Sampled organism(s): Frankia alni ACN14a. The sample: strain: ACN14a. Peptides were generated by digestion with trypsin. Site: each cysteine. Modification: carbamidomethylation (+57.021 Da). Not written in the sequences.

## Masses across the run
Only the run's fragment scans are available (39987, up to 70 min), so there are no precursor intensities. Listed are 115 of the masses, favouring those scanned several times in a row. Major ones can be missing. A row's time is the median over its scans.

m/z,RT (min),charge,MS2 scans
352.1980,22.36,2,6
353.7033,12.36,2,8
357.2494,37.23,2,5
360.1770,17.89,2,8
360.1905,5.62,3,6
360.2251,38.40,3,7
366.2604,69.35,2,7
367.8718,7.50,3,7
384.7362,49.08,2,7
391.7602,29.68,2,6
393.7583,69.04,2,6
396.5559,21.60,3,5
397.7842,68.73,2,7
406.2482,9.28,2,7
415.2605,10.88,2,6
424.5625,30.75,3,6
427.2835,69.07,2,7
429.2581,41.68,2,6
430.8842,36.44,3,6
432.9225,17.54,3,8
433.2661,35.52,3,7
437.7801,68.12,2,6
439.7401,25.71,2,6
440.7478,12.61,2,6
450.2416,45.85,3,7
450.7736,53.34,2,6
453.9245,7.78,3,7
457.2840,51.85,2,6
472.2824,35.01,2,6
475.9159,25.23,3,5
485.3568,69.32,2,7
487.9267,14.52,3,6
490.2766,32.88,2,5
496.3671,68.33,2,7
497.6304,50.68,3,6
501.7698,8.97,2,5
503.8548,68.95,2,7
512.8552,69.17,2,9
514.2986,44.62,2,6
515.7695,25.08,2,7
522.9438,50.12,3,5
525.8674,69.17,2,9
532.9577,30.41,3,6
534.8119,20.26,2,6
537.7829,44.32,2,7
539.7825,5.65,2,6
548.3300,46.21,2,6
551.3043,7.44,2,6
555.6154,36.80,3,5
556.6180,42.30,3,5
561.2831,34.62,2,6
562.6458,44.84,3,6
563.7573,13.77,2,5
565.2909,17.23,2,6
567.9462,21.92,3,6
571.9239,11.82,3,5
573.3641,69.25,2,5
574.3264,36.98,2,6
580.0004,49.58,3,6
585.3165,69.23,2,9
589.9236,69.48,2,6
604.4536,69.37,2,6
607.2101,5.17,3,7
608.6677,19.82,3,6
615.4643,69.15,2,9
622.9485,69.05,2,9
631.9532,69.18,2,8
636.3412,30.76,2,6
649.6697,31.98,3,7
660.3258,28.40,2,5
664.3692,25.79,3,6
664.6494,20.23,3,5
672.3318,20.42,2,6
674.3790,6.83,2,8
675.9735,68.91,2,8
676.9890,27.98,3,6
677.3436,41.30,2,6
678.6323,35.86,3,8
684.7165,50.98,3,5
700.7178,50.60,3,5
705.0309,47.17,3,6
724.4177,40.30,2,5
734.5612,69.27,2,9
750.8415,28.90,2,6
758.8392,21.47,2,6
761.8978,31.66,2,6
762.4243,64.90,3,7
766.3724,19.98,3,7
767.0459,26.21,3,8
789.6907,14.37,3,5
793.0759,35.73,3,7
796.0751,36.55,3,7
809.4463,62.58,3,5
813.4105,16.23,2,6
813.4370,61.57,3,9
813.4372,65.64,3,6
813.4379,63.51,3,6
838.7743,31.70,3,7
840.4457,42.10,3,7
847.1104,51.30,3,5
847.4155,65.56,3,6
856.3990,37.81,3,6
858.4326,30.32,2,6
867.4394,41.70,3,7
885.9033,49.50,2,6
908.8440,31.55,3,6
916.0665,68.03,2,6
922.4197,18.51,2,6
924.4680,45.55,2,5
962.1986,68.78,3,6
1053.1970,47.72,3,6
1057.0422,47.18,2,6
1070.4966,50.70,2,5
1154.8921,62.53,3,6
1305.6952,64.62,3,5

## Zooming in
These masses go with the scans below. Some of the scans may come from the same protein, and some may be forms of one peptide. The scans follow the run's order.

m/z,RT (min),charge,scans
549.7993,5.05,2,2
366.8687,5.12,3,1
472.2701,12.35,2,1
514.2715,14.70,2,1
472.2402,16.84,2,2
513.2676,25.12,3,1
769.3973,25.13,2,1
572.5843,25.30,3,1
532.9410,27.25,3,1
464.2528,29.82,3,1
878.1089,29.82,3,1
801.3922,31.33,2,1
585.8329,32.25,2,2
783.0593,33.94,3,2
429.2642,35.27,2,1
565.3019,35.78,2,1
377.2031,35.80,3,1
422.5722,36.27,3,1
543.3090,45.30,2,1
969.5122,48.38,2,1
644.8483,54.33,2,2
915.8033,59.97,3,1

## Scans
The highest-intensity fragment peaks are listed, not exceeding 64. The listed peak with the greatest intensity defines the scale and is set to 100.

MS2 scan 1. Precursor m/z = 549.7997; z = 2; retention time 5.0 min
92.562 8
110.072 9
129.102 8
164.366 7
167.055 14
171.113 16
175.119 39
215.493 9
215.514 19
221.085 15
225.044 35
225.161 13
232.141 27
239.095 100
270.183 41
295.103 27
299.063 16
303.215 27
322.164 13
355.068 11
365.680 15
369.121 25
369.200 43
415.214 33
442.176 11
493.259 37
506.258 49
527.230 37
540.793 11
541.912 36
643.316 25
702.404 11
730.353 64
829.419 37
Interpreted peaks:
Imm-H: 110.072
b2: 171.113
y1: 175.119
y2: 232.141
b3: 270.183
y5²⁺: 322.164
y6²⁺: 365.680
y3: 369.200
y7²⁺: 415.214
y9²⁺: 493.259
y4: 506.258
precursor-H2O²⁺: 540.793
y5: 643.316
y6: 730.353
y7: 829.419
Ranked matches:
- LGVVSHHHGR | 99%
Protein: RCK C-terminal domain-containing protein (FRAAL4524, Q0RH67)

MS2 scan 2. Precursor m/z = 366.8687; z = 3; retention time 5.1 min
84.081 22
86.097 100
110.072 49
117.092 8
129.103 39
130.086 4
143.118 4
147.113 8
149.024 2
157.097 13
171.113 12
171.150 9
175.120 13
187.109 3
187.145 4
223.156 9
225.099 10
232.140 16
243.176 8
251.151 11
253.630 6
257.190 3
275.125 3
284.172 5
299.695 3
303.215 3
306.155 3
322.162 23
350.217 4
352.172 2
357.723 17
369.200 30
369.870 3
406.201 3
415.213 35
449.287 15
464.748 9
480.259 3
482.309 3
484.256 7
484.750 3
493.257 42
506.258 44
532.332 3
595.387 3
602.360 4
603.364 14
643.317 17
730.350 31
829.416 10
The same neutral mass as scan 1, at another charge and at about the same time. The peaks in common include that scan's y3, y4, y5, y5²⁺, y6, y7, y7²⁺ and y9²⁺.
Interpreted peaks:
Imm-L/I: 86.097
Imm-H: 110.072
internal GV-CO: 129.103
a2: 143.118
internal GV: 157.097
b2: 171.113
y1: 175.120
internal VS: 187.109
internal SH: 225.099
y2: 232.140
y4²⁺: 253.630
internal HH: 275.125
y5²⁺: 322.162
y3-NH3: 352.172
y3: 369.200
y7²⁺: 415.213
y8²⁺: 464.748
y9-H2O²⁺: 484.256
y9²⁺: 493.257
y4: 506.258
y5: 643.317
y6: 730.350
y7: 829.416
Ranked matches:
- LGVVSHHHGR | 99%
Protein: RCK C-terminal domain-containing protein (FRAAL4524, Q0RH67)

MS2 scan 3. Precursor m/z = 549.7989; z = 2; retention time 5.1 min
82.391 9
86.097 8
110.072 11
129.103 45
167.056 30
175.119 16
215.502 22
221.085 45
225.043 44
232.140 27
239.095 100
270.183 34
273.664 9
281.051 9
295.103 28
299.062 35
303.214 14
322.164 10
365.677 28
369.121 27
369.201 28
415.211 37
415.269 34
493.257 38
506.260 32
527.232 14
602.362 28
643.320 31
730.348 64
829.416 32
The same neutral mass as scan 2, at another charge and at about the same time. Shared peaks include scan 2's y3, y4, y5, y5²⁺, y6, y7, y7²⁺ and y9²⁺.
Interpreted peaks:
Imm-L/I: 86.097
Imm-H: 110.072
y1: 175.119
y2: 232.140
b3: 270.183
y5²⁺: 322.164
y6²⁺: 365.677
y3: 369.201
y7²⁺: 415.211
y9²⁺: 493.257
y4: 506.260
y5: 643.320
y6: 730.348
y7: 829.416
Ranked matches:
- LGVVSHHHGR | 99%
Protein: RCK C-terminal domain-containing protein (FRAAL4524, Q0RH67)

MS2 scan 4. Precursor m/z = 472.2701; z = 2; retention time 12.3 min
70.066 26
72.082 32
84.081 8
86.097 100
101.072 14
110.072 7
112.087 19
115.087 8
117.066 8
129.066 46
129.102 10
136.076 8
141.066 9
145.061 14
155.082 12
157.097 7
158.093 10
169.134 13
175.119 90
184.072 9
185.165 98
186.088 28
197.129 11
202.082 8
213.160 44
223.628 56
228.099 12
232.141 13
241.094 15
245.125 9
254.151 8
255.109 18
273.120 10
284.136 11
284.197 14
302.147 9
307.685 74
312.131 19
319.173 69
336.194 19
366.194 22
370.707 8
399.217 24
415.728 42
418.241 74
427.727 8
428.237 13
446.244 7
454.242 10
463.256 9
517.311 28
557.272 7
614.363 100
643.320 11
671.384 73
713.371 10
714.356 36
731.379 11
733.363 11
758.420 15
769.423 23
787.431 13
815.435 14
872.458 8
Interpreted peaks:
Imm-V: 72.082
Imm-L/I: 86.097
Imm-R-NH3: 112.087
y1-NH3: 158.093
y1: 175.119
a2: 185.165
b2: 213.160
y2-NH3: 273.120
b3: 284.197
y6²⁺: 366.194
y7²⁺: 415.728
y3-H2O: 428.237
y3: 446.244
y5-NH3: 643.320
y6-H2O: 713.371
y6-NH3: 714.356
y6: 731.379
b7: 769.423
Ranked matches:
- IVAVDRDR | 99%
Protein: Short-chain dehydrogenase/reductase (FRAAL6318, Q0RC86)
Probably co-isolated: AGGSGPVVSGR/2 at m/z 472.25, with b2 129.066, b3 186.088, y2 232.141, y3 319.173, y4 418.241, y5 517.311, y6 614.363, y7 671.384, y8 758.420, y9 815.435, y10 872.458

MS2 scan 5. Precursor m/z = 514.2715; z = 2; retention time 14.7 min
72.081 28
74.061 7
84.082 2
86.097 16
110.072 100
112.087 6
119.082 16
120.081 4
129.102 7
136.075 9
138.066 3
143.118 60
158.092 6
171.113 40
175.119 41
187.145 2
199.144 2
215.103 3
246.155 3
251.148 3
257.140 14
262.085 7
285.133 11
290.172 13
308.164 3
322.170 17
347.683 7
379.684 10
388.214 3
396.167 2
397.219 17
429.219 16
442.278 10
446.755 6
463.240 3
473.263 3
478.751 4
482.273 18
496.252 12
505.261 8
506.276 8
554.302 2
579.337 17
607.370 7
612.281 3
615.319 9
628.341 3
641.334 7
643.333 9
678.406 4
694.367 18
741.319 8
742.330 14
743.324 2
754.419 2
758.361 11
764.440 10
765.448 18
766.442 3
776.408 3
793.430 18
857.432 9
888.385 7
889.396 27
Interpreted peaks:
Imm-V: 72.081
Imm-L/I: 86.097
Imm-H: 110.072
Imm-R-NH3: 112.087
a2: 143.118
y1-NH3: 158.092
b2: 171.113
y1: 175.119
internal VV: 199.144
internal VD: 215.103
y2: 246.155
y5-CH4SO²⁺: 290.172
y5²⁺: 322.170
y6-CH4SO²⁺: 347.683
y6²⁺: 379.684
y7-CH4SO²⁺: 397.219
y7²⁺: 429.219
y4-CH4SO: 442.278
y8-CH4SO²⁺: 446.755
y8²⁺: 478.751
precursor-CH4SO²⁺: 482.273
precursor-H2O²⁺: 505.261
y4: 506.276
y5-CH4SO: 579.337
y5: 643.333
y6-CH4SO: 694.367
y6: 758.361
y7-CH4SO: 793.430
y7: 857.432
Ranked matches:
- AVVDHM(+15.99)LAR | 99%
Protein: Short-chain dehydrogenase/reductase (FRAAL6318, Q0RC86)

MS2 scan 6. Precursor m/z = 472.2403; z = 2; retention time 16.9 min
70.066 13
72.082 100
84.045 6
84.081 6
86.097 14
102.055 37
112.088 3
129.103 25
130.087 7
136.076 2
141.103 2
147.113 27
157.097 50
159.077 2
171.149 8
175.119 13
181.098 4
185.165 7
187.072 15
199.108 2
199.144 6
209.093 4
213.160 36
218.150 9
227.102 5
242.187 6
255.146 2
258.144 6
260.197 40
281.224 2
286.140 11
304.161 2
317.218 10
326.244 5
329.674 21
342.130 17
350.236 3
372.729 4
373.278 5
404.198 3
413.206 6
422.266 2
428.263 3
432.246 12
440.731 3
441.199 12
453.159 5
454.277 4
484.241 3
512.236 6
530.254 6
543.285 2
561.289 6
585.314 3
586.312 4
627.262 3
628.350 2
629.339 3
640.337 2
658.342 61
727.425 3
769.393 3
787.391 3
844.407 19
Interpreted peaks:
Imm-P: 70.066
Imm-V: 72.082
Imm-E-H2O: 84.045
Imm-K-NH3: 84.081
Imm-E: 102.055
a2: 129.103
y1-NH3: 130.087
y1: 147.113
b2: 157.097
internal GE-CO: 159.077
internal GE: 187.072
internal EP-CO: 199.108
internal EP-H2O: 209.093
y2: 218.150
internal EP: 227.102
a3: 258.144
b3: 286.140
y3: 317.218
y6²⁺: 329.674
internal PED: 342.130
y4: 432.246
internal PEDV: 441.199
a5: 484.241
b5: 512.236
y5: 561.289
b6: 627.262
y6-H2O: 640.337
y6: 658.342
y7: 787.391
y8: 844.407
Ranked matches:
- VGEPEDVAK | 99%
Protein: Short-chain dehydrogenase/reductase (FRAAL6318, Q0RC86)

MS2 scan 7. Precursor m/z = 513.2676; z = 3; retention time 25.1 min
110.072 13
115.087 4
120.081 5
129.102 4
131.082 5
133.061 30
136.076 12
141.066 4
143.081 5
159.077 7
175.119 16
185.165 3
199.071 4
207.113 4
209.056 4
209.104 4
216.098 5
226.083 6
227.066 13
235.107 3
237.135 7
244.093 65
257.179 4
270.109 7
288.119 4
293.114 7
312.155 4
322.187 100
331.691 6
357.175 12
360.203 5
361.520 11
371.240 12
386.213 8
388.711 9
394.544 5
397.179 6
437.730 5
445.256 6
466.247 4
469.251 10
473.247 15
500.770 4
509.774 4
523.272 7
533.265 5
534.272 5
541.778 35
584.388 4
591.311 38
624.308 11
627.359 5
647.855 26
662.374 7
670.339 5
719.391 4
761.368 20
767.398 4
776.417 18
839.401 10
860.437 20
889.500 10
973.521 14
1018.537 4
Interpreted peaks:
Imm-H: 110.072
Imm-F: 120.081
internal AS-CO: 131.082
internal AS-H2O: 141.066
internal AS: 159.077
y1: 175.119
internal HA: 209.104
a2: 216.098
b2-H2O: 226.083
b2-NH3: 227.066
internal VH: 237.135
b2: 244.093
y2: 322.187
b3: 357.175
y10³⁺: 394.544
y7²⁺: 437.730
y8²⁺: 473.247
y9-NH3²⁺: 533.265
y4: 534.272
y9²⁺: 541.778
y10²⁺: 591.311
y11²⁺: 647.855
Ranked matches:
- DQIVHASPRPDFR | 99%
Protein: RCK C-terminal domain-containing protein (FRAAL4524, Q0RH67)

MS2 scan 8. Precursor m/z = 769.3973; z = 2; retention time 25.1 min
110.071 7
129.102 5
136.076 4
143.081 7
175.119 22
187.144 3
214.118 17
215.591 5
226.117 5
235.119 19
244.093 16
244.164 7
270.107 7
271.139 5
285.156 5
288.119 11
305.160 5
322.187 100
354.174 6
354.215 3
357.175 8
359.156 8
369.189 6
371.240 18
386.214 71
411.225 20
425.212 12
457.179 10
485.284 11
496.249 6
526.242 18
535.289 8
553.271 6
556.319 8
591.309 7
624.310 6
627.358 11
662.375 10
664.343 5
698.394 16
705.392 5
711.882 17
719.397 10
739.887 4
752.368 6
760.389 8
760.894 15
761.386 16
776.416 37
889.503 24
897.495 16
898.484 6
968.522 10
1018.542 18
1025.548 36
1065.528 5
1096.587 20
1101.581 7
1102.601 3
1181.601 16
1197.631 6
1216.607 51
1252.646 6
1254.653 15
Same neutral mass as scan 7, at another charge and at about the same time. Shared peaks include that scan's b2, b3, y1, y2 and y10²⁺.
Interpreted peaks:
Imm-H: 110.071
y1: 175.119
b2: 244.093
y2-NH3: 305.160
y2: 322.187
b3: 357.175
internal RPD: 369.189
y10²⁺: 591.309
b6: 664.343
y12²⁺: 711.882
precursor-H2O²⁺: 760.389
y9-NH3: 1065.528
b10: 1101.581
b11: 1216.607
Ranked matches:
- DQIVHASPRPDFR | 99%
Protein: RCK C-terminal domain-containing protein (FRAAL4524, Q0RH67)
Probably co-isolated: ASEAYELGGPGHPVR/2 at m/z 770.38, with b3 288.119, b4 359.156, y3 371.240, y6 662.375, y7 719.397, y8 776.416, y9 889.503, y10 1018.542, y11 1181.601, y12 1252.646

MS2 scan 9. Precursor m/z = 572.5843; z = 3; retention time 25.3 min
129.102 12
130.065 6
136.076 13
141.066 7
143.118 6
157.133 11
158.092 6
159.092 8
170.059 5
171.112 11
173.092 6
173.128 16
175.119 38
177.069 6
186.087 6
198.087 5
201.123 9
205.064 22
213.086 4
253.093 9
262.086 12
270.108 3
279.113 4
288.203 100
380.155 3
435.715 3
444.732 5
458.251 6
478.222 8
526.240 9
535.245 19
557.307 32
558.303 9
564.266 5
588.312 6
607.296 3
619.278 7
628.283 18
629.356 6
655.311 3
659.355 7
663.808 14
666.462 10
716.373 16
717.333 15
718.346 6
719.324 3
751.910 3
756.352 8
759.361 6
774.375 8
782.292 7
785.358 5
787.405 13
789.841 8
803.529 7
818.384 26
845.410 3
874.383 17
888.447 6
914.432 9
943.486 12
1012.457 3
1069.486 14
Interpreted peaks:
b2-CH4SO: 141.066
y1-NH3: 158.092
Imm-W: 159.092
y1: 175.119
a2: 177.069
internal GQ: 186.087
b3-CH4SO: 198.087
b2: 205.064
b3: 262.086
internal PGD: 270.108
y2: 288.203
y8²⁺: 478.222
y10-H2O²⁺: 526.240
y10²⁺: 535.245
y5: 557.307
y11-H2O²⁺: 619.278
y11²⁺: 628.283
y12²⁺: 663.808
y6: 717.333
y13-NH3²⁺: 719.324
y14²⁺: 756.352
y7: 818.384
y9: 1012.457
y10: 1069.486
Ranked matches:
- M(+15.99)GGQAWGGHTCPGDLR | 99%
Protein: N-acetylmuramoyl-L-alanine amidase domain-containing protein (FRAAL6784, Q0RAY3)

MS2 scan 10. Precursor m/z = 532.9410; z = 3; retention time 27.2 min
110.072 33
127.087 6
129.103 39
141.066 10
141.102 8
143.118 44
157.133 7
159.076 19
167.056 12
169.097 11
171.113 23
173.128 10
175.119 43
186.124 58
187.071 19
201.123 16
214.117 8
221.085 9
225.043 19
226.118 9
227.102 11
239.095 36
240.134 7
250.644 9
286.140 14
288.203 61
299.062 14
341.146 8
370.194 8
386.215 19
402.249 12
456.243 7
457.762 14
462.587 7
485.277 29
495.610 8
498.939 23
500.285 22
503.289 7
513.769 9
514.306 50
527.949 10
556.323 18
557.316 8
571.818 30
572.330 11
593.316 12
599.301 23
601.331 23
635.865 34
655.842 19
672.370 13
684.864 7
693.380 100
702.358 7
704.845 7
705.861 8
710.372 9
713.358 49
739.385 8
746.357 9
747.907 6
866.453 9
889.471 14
Interpreted peaks:
Imm-H: 110.072
a2: 159.076
y1: 175.119
b2: 187.071
y4: 402.249
y5-H2O: 485.277
y5: 503.289
y10²⁺: 513.769
y14²⁺: 705.861
y9: 889.471
Ranked matches:
- GEAVDVHGETVTAVGR | 90%
Protein: FMN reductase (FRAAL4421, Q0RHG5)

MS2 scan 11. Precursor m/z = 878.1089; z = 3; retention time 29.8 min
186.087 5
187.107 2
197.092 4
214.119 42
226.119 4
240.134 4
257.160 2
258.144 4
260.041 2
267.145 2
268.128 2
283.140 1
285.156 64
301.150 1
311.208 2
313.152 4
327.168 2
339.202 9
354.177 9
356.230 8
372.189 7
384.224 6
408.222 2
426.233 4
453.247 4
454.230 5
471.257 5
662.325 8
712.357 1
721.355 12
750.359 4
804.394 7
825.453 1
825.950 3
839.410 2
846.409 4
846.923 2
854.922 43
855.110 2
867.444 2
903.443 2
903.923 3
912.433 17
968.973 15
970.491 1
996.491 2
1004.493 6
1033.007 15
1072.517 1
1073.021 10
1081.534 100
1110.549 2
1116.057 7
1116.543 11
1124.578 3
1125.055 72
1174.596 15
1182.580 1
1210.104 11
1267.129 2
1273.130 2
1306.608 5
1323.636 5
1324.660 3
Interpreted peaks:
internal NA: 186.087
internal VS: 187.107
b2-NH3: 197.092
b2: 214.119
internal PGA: 226.119
internal AVS-H2O: 240.134
a3: 257.160
internal AVS: 258.144
b3-H2O: 267.145
b3-NH3: 268.128
b3: 285.156
internal SPGA: 313.152
internal PGAI: 339.202
a4: 356.230
internal NAVS: 372.189
b4: 384.224
internal QVPT: 426.233
b5-H2O: 453.247
b5-NH3: 454.230
b5: 471.257
y11²⁺: 662.325
y14²⁺: 804.394
y15-NH3²⁺: 846.409
y15²⁺: 854.922
y7: 867.444
y16-H2O²⁺: 903.443
y16-NH3²⁺: 903.923
y16²⁺: 912.433
y17²⁺: 968.973
y8: 996.491
y18²⁺: 1004.493
y19²⁺: 1033.007
y20-H2O²⁺: 1072.517
y20-NH3²⁺: 1073.021
y20²⁺: 1081.534
y21-H2O²⁺: 1116.057
y21-NH3²⁺: 1116.543
y21²⁺: 1125.055
y22²⁺: 1174.596
y23²⁺: 1210.104
y24²⁺: 1267.129
y11-NH3: 1306.608
y11: 1323.636
Ranked matches:
- VNAVSPGAIDTGQVPTEEAQAHRER | 99%
Protein: Short-chain dehydrogenase/reductase (FRAAL6318, Q0RC86)

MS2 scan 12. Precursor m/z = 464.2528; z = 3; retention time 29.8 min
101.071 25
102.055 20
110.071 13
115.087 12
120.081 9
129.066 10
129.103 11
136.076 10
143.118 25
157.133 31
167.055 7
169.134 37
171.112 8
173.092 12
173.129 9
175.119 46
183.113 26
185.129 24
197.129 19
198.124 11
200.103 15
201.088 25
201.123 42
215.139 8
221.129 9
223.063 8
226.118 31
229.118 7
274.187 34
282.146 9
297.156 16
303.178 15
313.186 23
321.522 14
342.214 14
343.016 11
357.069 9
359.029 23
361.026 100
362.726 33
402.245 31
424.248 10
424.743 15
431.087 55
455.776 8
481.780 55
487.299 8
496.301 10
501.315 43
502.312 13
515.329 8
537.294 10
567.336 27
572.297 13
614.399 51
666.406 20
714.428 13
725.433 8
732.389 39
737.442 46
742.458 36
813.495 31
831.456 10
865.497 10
Interpreted peaks:
Imm-Q: 101.071
a1: 102.055
Imm-H: 110.071
y1: 175.119
a2: 201.123
b2: 229.118
b3-H2O: 282.146
internal PQA: 297.156
y3-NH3: 342.214
y8-NH3²⁺: 424.743
y9²⁺: 481.780
y4: 496.301
y10-H2O²⁺: 537.294
y5: 567.336
y6: 666.406
y7: 737.442
y8: 865.497
Ranked matches:
- EVAEPQAVAHLAR | 99%
Protein: GntR-family transcriptional regulator (FRAAL3462, Q0RK53)

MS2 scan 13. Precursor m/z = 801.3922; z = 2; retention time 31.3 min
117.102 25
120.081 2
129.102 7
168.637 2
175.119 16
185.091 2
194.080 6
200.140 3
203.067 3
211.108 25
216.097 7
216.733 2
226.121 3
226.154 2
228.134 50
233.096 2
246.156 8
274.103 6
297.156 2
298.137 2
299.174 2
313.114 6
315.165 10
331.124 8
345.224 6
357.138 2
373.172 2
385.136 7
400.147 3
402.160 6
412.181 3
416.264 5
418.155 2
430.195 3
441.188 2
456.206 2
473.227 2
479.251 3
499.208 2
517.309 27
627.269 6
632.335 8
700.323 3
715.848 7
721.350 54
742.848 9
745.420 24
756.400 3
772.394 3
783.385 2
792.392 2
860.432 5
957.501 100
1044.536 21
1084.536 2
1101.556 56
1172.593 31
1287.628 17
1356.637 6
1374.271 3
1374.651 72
Interpreted peaks:
y1: 175.119
internal SP: 185.091
a2: 200.140
internal SD: 203.067
b2-NH3: 211.108
internal QS: 216.097
b2: 228.134
y2: 246.156
internal SDA: 274.103
b3-H2O: 297.156
b3-NH3: 298.137
internal QSD-H2O: 313.114
b3: 315.165
internal QSD: 331.124
y3: 345.224
internal GSPD: 357.138
internal QSDA: 402.160
b4-H2O: 412.181
y4: 416.264
b4: 430.195
y9²⁺: 479.251
y5: 517.309
b7-H2O: 627.269
y6: 632.335
y15-H2O²⁺: 742.848
y7: 745.420
precursor-H2O²⁺: 792.392
y9: 957.501
y10: 1044.536
y11-NH3: 1084.536
y11: 1101.556
y12: 1172.593
y13: 1287.628
b14: 1356.637
y14: 1374.651
Ranked matches:
- VQSDAGSPDLDTAVAR | 99%
Protein: GntR-family transcriptional regulator (FRAAL3462, Q0RK53)

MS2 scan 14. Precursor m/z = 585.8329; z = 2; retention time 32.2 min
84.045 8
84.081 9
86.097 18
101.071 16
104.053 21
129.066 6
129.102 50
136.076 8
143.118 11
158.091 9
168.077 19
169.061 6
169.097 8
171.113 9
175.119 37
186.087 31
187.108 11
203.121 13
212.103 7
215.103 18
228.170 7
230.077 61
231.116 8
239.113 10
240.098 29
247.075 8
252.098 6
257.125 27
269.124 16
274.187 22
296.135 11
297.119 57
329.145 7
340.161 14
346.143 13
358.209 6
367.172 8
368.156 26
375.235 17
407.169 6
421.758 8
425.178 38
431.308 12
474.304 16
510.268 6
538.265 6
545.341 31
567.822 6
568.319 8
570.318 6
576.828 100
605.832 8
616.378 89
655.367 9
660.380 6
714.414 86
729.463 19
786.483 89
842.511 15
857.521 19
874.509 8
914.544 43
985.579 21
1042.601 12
Interpreted peaks:
Imm-E-H2O: 84.045
Imm-L/I: 86.097
a2: 101.071
b2: 129.066
a3: 158.091
b3-H2O: 168.077
y1: 175.119
b3: 186.087
internal GGP: 212.103
precursor-H2O²⁺: 576.828
y8: 985.579
y9: 1042.601
Ranked matches:
- AGGPTEITRLR | 50%
Protein: GntR-family transcriptional regulator (FRAAL3462, Q0RK53), if the peptide is right
Probably co-isolated: VDMVVATYTINDKRK/3 at m/z 584.98, with b2 215.103, b3 346.143, y3 431.308, y5 660.380, y7 874.509

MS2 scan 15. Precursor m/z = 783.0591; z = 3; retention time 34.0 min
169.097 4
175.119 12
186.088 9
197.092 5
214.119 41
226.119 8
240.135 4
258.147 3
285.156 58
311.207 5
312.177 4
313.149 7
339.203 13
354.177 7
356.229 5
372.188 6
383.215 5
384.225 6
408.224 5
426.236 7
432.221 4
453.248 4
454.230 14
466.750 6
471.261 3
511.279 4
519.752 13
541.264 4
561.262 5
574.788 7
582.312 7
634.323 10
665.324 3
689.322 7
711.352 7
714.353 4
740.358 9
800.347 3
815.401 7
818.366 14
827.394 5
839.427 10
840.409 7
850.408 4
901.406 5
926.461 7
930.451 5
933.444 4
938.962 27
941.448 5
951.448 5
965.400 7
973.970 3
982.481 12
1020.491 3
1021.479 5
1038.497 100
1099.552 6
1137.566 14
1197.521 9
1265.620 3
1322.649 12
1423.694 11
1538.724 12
Relative to scan 11, this peptide measures about 285.15 Da lighter. Shared peaks include that scan's b2, b3, b4 and b5. Shifted by that mass, divided by the ion's charge: that scan's y8 to 711.352 (y6 here), y11 to 1038.497 (y9 here), y11²⁺ to 519.752 (y9²⁺ here), y20²⁺ to 938.962 (y18²⁺ here), y21²⁺ to 982.481 (y19²⁺ here).
Interpreted peaks:
y1: 175.119
internal NA: 186.088
b2-NH3: 197.092
b2: 214.119
internal PGA: 226.119
internal AVS-H2O: 240.135
internal AVS: 258.147
b3: 285.156
y2: 312.177
internal SPGA: 313.149
internal PGAI: 339.203
a4: 356.229
internal NAVS: 372.188
y3: 383.215
b4: 384.225
internal QVPT: 426.236
b5-H2O: 453.248
b5-NH3: 454.230
b5: 471.261
y4: 511.279
y9²⁺: 519.752
y5: 582.312
y6: 711.352
y18-NH3²⁺: 930.451
y18²⁺: 938.962
y8: 941.448
y19-NH3²⁺: 973.970
y19²⁺: 982.481
y9-H2O: 1020.491
y9-NH3: 1021.479
y9: 1038.497
y10: 1137.566
y11: 1265.620
y12: 1322.649
y13: 1423.694
y14: 1538.724
Ranked matches:
- VNAVSPGAIDTGQVPTEEAQAHR | 99%
Protein: Short-chain dehydrogenase/reductase (FRAAL6318, Q0RC86)

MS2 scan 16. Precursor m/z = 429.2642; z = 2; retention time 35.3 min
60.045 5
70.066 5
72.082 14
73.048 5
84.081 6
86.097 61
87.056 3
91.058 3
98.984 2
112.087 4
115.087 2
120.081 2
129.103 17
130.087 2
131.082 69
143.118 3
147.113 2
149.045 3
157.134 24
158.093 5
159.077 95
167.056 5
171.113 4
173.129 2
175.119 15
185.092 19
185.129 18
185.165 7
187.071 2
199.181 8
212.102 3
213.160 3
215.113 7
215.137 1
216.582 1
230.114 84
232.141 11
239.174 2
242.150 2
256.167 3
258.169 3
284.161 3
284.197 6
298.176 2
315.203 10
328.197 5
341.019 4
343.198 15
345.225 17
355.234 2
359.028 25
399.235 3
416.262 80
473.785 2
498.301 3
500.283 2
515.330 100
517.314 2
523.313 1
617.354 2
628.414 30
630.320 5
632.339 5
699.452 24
Interpreted peaks:
a1: 60.045
Imm-V: 72.082
Imm-L/I: 86.097
Imm-R-NH3: 112.087
a2: 131.082
internal VA-CO: 143.118
internal AL-CO: 157.134
y1-NH3: 158.093
b2: 159.077
internal VA: 171.113
y1: 175.119
internal AL: 185.129
internal LV-CO: 185.165
b3-H2O: 212.102
internal LV: 213.160
y2-NH3: 215.113
b3: 230.114
y2: 232.141
internal ALG: 242.150
internal AAL: 256.167
y5²⁺: 258.169
internal ALV: 284.197
a4: 315.203
y3-NH3: 328.197
b4: 343.198
y3: 345.225
internal AALV: 355.234
y4-NH3: 399.235
y4: 416.262
y5-NH3: 498.301
y5: 515.330
y6: 628.414
y7: 699.452
Ranked matches:
- SAALVALGR | 99%
Protein: Short-chain dehydrogenase/reductase (FRAAL6318, Q0RC86)

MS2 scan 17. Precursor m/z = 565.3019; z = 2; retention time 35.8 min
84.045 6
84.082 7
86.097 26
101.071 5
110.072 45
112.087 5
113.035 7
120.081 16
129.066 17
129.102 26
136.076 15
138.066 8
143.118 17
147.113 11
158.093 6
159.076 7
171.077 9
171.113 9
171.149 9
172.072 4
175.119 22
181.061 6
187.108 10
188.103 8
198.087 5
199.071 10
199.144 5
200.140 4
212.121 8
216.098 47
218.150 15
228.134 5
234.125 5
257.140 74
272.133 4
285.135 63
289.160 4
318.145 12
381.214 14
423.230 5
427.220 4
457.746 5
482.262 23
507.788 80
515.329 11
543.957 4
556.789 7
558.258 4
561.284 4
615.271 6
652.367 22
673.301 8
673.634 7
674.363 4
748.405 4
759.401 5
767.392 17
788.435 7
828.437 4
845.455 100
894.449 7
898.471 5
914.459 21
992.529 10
Interpreted peaks:
Imm-E-H2O: 84.045
Imm-L/I: 86.097
Imm-R-NH3: 112.087
y1-NH3: 158.093
y1: 175.119
a2: 187.108
y3-NH3: 272.133
y3: 289.160
y9²⁺: 507.788
y5: 515.329
precursor-NH3²⁺: 556.789
b5: 615.271
y7: 759.401
b8: 898.471
Ranked matches:
- DVREDLLGGR | 99%
Protein: Phytoene synthase (FRAAL1429, Q0RQT6)
Probably co-isolated: TNFDGITYAK/2 at m/z 565.28, with y1 147.113, b2 216.098, y2 218.150, y3 381.214, y4 482.262, y6 652.367, y7 767.392, y8 914.459

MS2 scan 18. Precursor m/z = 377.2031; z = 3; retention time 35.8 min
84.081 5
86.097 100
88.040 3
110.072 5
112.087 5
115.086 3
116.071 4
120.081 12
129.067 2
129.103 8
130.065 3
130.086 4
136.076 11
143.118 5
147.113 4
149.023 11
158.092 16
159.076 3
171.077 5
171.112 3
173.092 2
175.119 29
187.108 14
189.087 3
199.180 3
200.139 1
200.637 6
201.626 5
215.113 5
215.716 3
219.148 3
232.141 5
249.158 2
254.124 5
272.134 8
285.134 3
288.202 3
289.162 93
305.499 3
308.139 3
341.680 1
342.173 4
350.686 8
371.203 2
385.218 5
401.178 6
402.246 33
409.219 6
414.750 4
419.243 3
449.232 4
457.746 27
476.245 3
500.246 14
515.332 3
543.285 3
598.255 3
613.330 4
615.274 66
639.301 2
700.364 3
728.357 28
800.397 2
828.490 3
Same neutral mass as scan 17, at another charge and at about the same time. The peaks in common include that scan's b5, y1, y3 and y5.
Interpreted peaks:
Imm-L/I: 86.097
a1: 88.040
Imm-R-NH3: 112.087
internal LG-CO: 143.118
y1-NH3: 158.092
internal LG: 171.112
y1: 175.119
a2: 187.108
y4²⁺: 201.626
y2-NH3: 215.113
y2: 232.141
y3-NH3: 272.134
y3: 289.162
b5²⁺: 308.139
b3: 371.203
y4-NH3: 385.218
internal RED: 401.178
y4: 402.246
b4: 500.246
y5: 515.332
y6-NH3: 613.330
b5: 615.274
a6: 700.364
b6: 728.357
Ranked matches:
- DVREDLLGGR | 99%
Protein: Phytoene synthase (FRAAL1429, Q0RQT6)

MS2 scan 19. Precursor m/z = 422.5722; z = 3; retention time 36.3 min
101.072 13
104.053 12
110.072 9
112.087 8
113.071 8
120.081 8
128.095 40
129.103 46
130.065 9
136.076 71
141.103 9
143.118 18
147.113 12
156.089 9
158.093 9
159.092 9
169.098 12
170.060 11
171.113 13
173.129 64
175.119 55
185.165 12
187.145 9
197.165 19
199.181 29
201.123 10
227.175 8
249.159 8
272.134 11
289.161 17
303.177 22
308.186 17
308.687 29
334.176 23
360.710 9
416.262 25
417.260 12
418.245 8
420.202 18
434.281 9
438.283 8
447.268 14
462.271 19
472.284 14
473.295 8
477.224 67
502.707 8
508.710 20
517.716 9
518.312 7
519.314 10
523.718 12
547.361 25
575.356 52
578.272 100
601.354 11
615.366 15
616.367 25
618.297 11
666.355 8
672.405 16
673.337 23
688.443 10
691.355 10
Interpreted peaks:
Imm-M: 104.053
Imm-R-NH3: 112.087
Imm-Y: 136.076
b3-H2O²⁺: 141.103
y1-NH3: 158.093
y1: 175.119
y2-NH3: 272.134
y2: 289.161
internal IGY: 334.176
y3: 420.202
b4: 462.271
y4: 477.224
a5: 547.361
b5: 575.356
y5: 578.272
b6: 688.443
y6: 691.355
Ranked matches:
- KIGYILTGMNR | 99%
Protein: N-acetylmuramoyl-L-alanine amidase domain-containing protein (FRAAL6784, Q0RAY3)

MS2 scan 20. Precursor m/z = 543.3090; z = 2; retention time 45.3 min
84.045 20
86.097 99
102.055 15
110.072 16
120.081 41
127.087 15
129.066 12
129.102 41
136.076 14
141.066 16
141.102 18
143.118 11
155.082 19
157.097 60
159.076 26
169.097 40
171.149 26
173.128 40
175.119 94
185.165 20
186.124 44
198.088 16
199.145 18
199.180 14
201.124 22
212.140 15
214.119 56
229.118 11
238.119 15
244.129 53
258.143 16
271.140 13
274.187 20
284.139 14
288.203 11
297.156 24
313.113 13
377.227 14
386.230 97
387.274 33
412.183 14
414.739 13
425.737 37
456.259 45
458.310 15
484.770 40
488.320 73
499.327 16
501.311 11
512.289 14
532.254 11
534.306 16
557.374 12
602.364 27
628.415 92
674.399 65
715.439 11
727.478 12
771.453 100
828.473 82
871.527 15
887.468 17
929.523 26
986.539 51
Interpreted peaks:
Imm-L/I: 86.097
internal GP-CO: 127.087
a2: 129.102
internal GT-H2O: 141.066
internal GP: 155.082
b2: 157.097
internal GT: 159.076
y1: 175.119
b3: 258.143
y2: 274.187
internal PW: 284.139
b4-H2O: 297.156
y6-H2O²⁺: 377.227
y6²⁺: 386.230
y3: 387.274
y7²⁺: 414.739
y8-H2O²⁺: 456.259
y9-H2O²⁺: 484.770
y4: 488.320
precursor-H2O²⁺: 534.306
y5: 674.399
y6: 771.453
y7: 828.473
y8: 929.523
y9: 986.539
Ranked matches:
- VGTGPWTIVR | 99%
Protein: Secreted protein (FRAAL5922, Q0RDC3)

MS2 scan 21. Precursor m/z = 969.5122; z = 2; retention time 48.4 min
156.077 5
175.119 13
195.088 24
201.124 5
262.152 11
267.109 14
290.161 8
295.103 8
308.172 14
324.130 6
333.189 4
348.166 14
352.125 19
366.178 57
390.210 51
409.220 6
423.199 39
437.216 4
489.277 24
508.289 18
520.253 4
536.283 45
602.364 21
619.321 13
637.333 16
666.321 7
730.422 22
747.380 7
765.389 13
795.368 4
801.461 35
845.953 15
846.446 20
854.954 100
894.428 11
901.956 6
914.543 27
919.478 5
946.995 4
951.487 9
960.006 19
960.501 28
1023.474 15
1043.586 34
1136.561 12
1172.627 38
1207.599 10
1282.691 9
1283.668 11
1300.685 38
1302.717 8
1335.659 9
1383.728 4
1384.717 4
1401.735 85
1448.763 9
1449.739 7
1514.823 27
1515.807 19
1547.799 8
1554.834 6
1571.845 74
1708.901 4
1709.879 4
Interpreted peaks: none made
Ranked matches: unassigned

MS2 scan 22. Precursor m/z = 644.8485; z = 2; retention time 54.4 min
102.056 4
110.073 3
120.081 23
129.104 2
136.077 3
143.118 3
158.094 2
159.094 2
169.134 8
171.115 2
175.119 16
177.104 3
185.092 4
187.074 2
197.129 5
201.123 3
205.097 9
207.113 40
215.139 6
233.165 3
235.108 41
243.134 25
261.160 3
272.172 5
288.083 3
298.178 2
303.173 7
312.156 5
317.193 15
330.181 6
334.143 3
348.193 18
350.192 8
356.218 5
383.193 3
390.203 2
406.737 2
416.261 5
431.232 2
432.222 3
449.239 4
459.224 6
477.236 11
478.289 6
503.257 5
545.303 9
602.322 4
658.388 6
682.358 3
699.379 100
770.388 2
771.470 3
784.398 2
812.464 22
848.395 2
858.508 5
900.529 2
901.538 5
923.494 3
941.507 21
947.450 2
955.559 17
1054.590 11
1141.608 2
Interpreted peaks:
Imm-E: 102.056
Imm-F: 120.081
internal VA-CO: 143.118
y1-NH3: 158.094
internal PV-CO: 169.134
internal VA: 171.115
y1: 175.119
internal AD: 187.074
internal PV: 197.129
a2: 207.113
internal LE-CO: 215.139
internal FL-CO: 233.165
b2: 235.108
internal LE: 243.134
internal FL: 261.160
y3: 317.193
b3-H2O: 330.181
b3: 348.193
y7²⁺: 350.192
internal LEL: 356.218
internal PVAD: 383.193
internal FLE: 390.203
y8²⁺: 406.737
y4: 432.222
a4: 449.239
b4-H2O: 459.224
b4: 477.236
y5: 503.257
y6: 602.322
y7-NH3: 682.358
y7: 699.379
y8: 812.464
y9-H2O: 923.494
y9: 941.507
y10: 1054.590
Ranked matches:
- SFLELPVADAAR | 99%
Protein: Short-chain dehydrogenase/reductase (FRAAL6318, Q0RC86)
Probably co-isolated: FGEPSLLEIAGR/2 at m/z 644.85, with b2 205.097, b3 334.143, y4 416.261, y5 545.303, y6 658.388, y7 771.470, y8 858.508, y9 955.559

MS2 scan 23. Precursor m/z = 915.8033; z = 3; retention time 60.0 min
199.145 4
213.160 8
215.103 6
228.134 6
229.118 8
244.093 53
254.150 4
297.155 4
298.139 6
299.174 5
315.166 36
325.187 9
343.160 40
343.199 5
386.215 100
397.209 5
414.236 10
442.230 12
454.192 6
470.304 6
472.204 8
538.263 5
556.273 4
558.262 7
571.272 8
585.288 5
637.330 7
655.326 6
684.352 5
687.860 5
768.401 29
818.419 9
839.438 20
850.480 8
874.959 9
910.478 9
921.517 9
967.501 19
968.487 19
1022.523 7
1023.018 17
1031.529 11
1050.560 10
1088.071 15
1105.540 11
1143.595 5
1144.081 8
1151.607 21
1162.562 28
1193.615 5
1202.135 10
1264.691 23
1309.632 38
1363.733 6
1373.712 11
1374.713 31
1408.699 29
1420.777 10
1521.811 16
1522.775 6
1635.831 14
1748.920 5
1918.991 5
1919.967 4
Interpreted peaks:
internal VV: 199.145
internal IV: 213.160
internal DV: 215.103
internal LN: 228.134
internal VE: 229.118
b3: 244.093
internal EAP: 298.139
internal NAL: 299.174
a4: 315.166
b4: 343.160
y3: 386.215
a5: 414.236
b5: 442.230
y5: 558.262
b6: 571.272
y12²⁺: 655.326
b7: 684.352
y7: 768.401
y15²⁺: 818.419
y8: 839.438
y16²⁺: 874.959
y17²⁺: 910.478
y18²⁺: 967.501
y9: 968.487
y19-H2O²⁺: 1022.523
y19-NH3²⁺: 1023.018
y19²⁺: 1031.529
y20²⁺: 1088.071
y10: 1105.540
y21-H2O²⁺: 1143.595
y21-NH3²⁺: 1144.081
y11: 1162.562
y22-NH3²⁺: 1193.615
y22²⁺: 1202.135
y12: 1309.632
y13: 1408.699
y15: 1635.831
y16: 1748.920
Ranked matches:
- GADVVELQNALNIVFGHEAPIGDPNR | 99%
Protein: N-acetylmuramoyl-L-alanine amidase domain-containing protein (FRAAL6784, Q0RAY3)

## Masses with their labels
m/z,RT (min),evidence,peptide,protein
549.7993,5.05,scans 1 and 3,LGVVSHHHGR,RCK C-terminal domain-containing protein (Q0RH67)
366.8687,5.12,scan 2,LGVVSHHHGR,RCK C-terminal domain-containing protein (Q0RH67)
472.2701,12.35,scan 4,IVAVDRDR,Short-chain dehydrogenase/reductase (Q0RC86)
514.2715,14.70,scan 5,AVVDHM(+15.99)LAR,Short-chain dehydrogenase/reductase (Q0RC86)
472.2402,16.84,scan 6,VGEPEDVAK,Short-chain dehydrogenase/reductase (Q0RC86)
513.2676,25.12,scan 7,DQIVHASPRPDFR,RCK C-terminal domain-containing protein (Q0RH67)
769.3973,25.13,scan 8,DQIVHASPRPDFR,RCK C-terminal domain-containing protein (Q0RH67)
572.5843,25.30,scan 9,M(+15.99)GGQAWGGHTCPGDLR,N-acetylmuramoyl-L-alanine amidase domain-containing protein (Q0RAY3)
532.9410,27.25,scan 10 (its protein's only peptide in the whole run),GEAVDVHGETVTAVGR,FMN reductase (Q0RHG5) (rests on one peptide)
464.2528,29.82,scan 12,EVAEPQAVAHLAR,GntR-family transcriptional regulator (Q0RK53)
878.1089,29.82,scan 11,VNAVSPGAIDTGQVPTEEAQAHRER,Short-chain dehydrogenase/reductase (Q0RC86)
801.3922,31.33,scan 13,VQSDAGSPDLDTAVAR,GntR-family transcriptional regulator (Q0RK53)
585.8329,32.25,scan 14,AGGPTEITRLR (uncertain),"GntR-family transcriptional regulator (Q0RK53), if the peptide is right"
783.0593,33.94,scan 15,VNAVSPGAIDTGQVPTEEAQAHR,Short-chain dehydrogenase/reductase (Q0RC86)
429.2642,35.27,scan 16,SAALVALGR,Short-chain dehydrogenase/reductase (Q0RC86)
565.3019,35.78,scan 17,DVREDLLGGR,Phytoene synthase (Q0RQT6)
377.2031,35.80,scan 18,DVREDLLGGR,Phytoene synthase (Q0RQT6)
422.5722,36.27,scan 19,KIGYILTGMNR,N-acetylmuramoyl-L-alanine amidase domain-containing protein (Q0RAY3)
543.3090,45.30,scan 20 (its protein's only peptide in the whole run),VGTGPWTIVR,Secreted protein (Q0RDC3) (rests on one peptide)
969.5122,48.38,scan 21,unknown,-
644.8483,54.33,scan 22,SFLELPVADAAR,Short-chain dehydrogenase/reductase (Q0RC86)
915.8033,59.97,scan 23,GADVVELQNALNIVFGHEAPIGDPNR,N-acetylmuramoyl-L-alanine amidase domain-containing protein (Q0RAY3)

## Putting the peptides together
- Scans 1, 2, 3, 7 and 8: 2 peptides of RCK C-terminal domain-containing protein (FRAAL4524, Q0RH67). These scans cover residues 13-22 and 110-122 of its 148 residues.
- Scans 4, 5, 6, 11, 15, 16 and 22: 7 peptides of Short-chain dehydrogenase/reductase (FRAAL6318, Q0RC86). These scans cover residues 23-30, 80-91, 106-114 and 162-204 of its 249 residues.
- Scans 9, 19 and 23: 3 peptides of N-acetylmuramoyl-L-alanine amidase domain-containing protein (FRAAL6784, Q0RAY3). These scans cover residues 142-157, 195-220 and 262-272 of its 274 residues.
- Scans 12 and 13: 2 peptides of GntR-family transcriptional regulator (FRAAL3462, Q0RK53). These scans cover residues 102-114 and 180-195 of its 243 residues. Scan 14 may belong here too.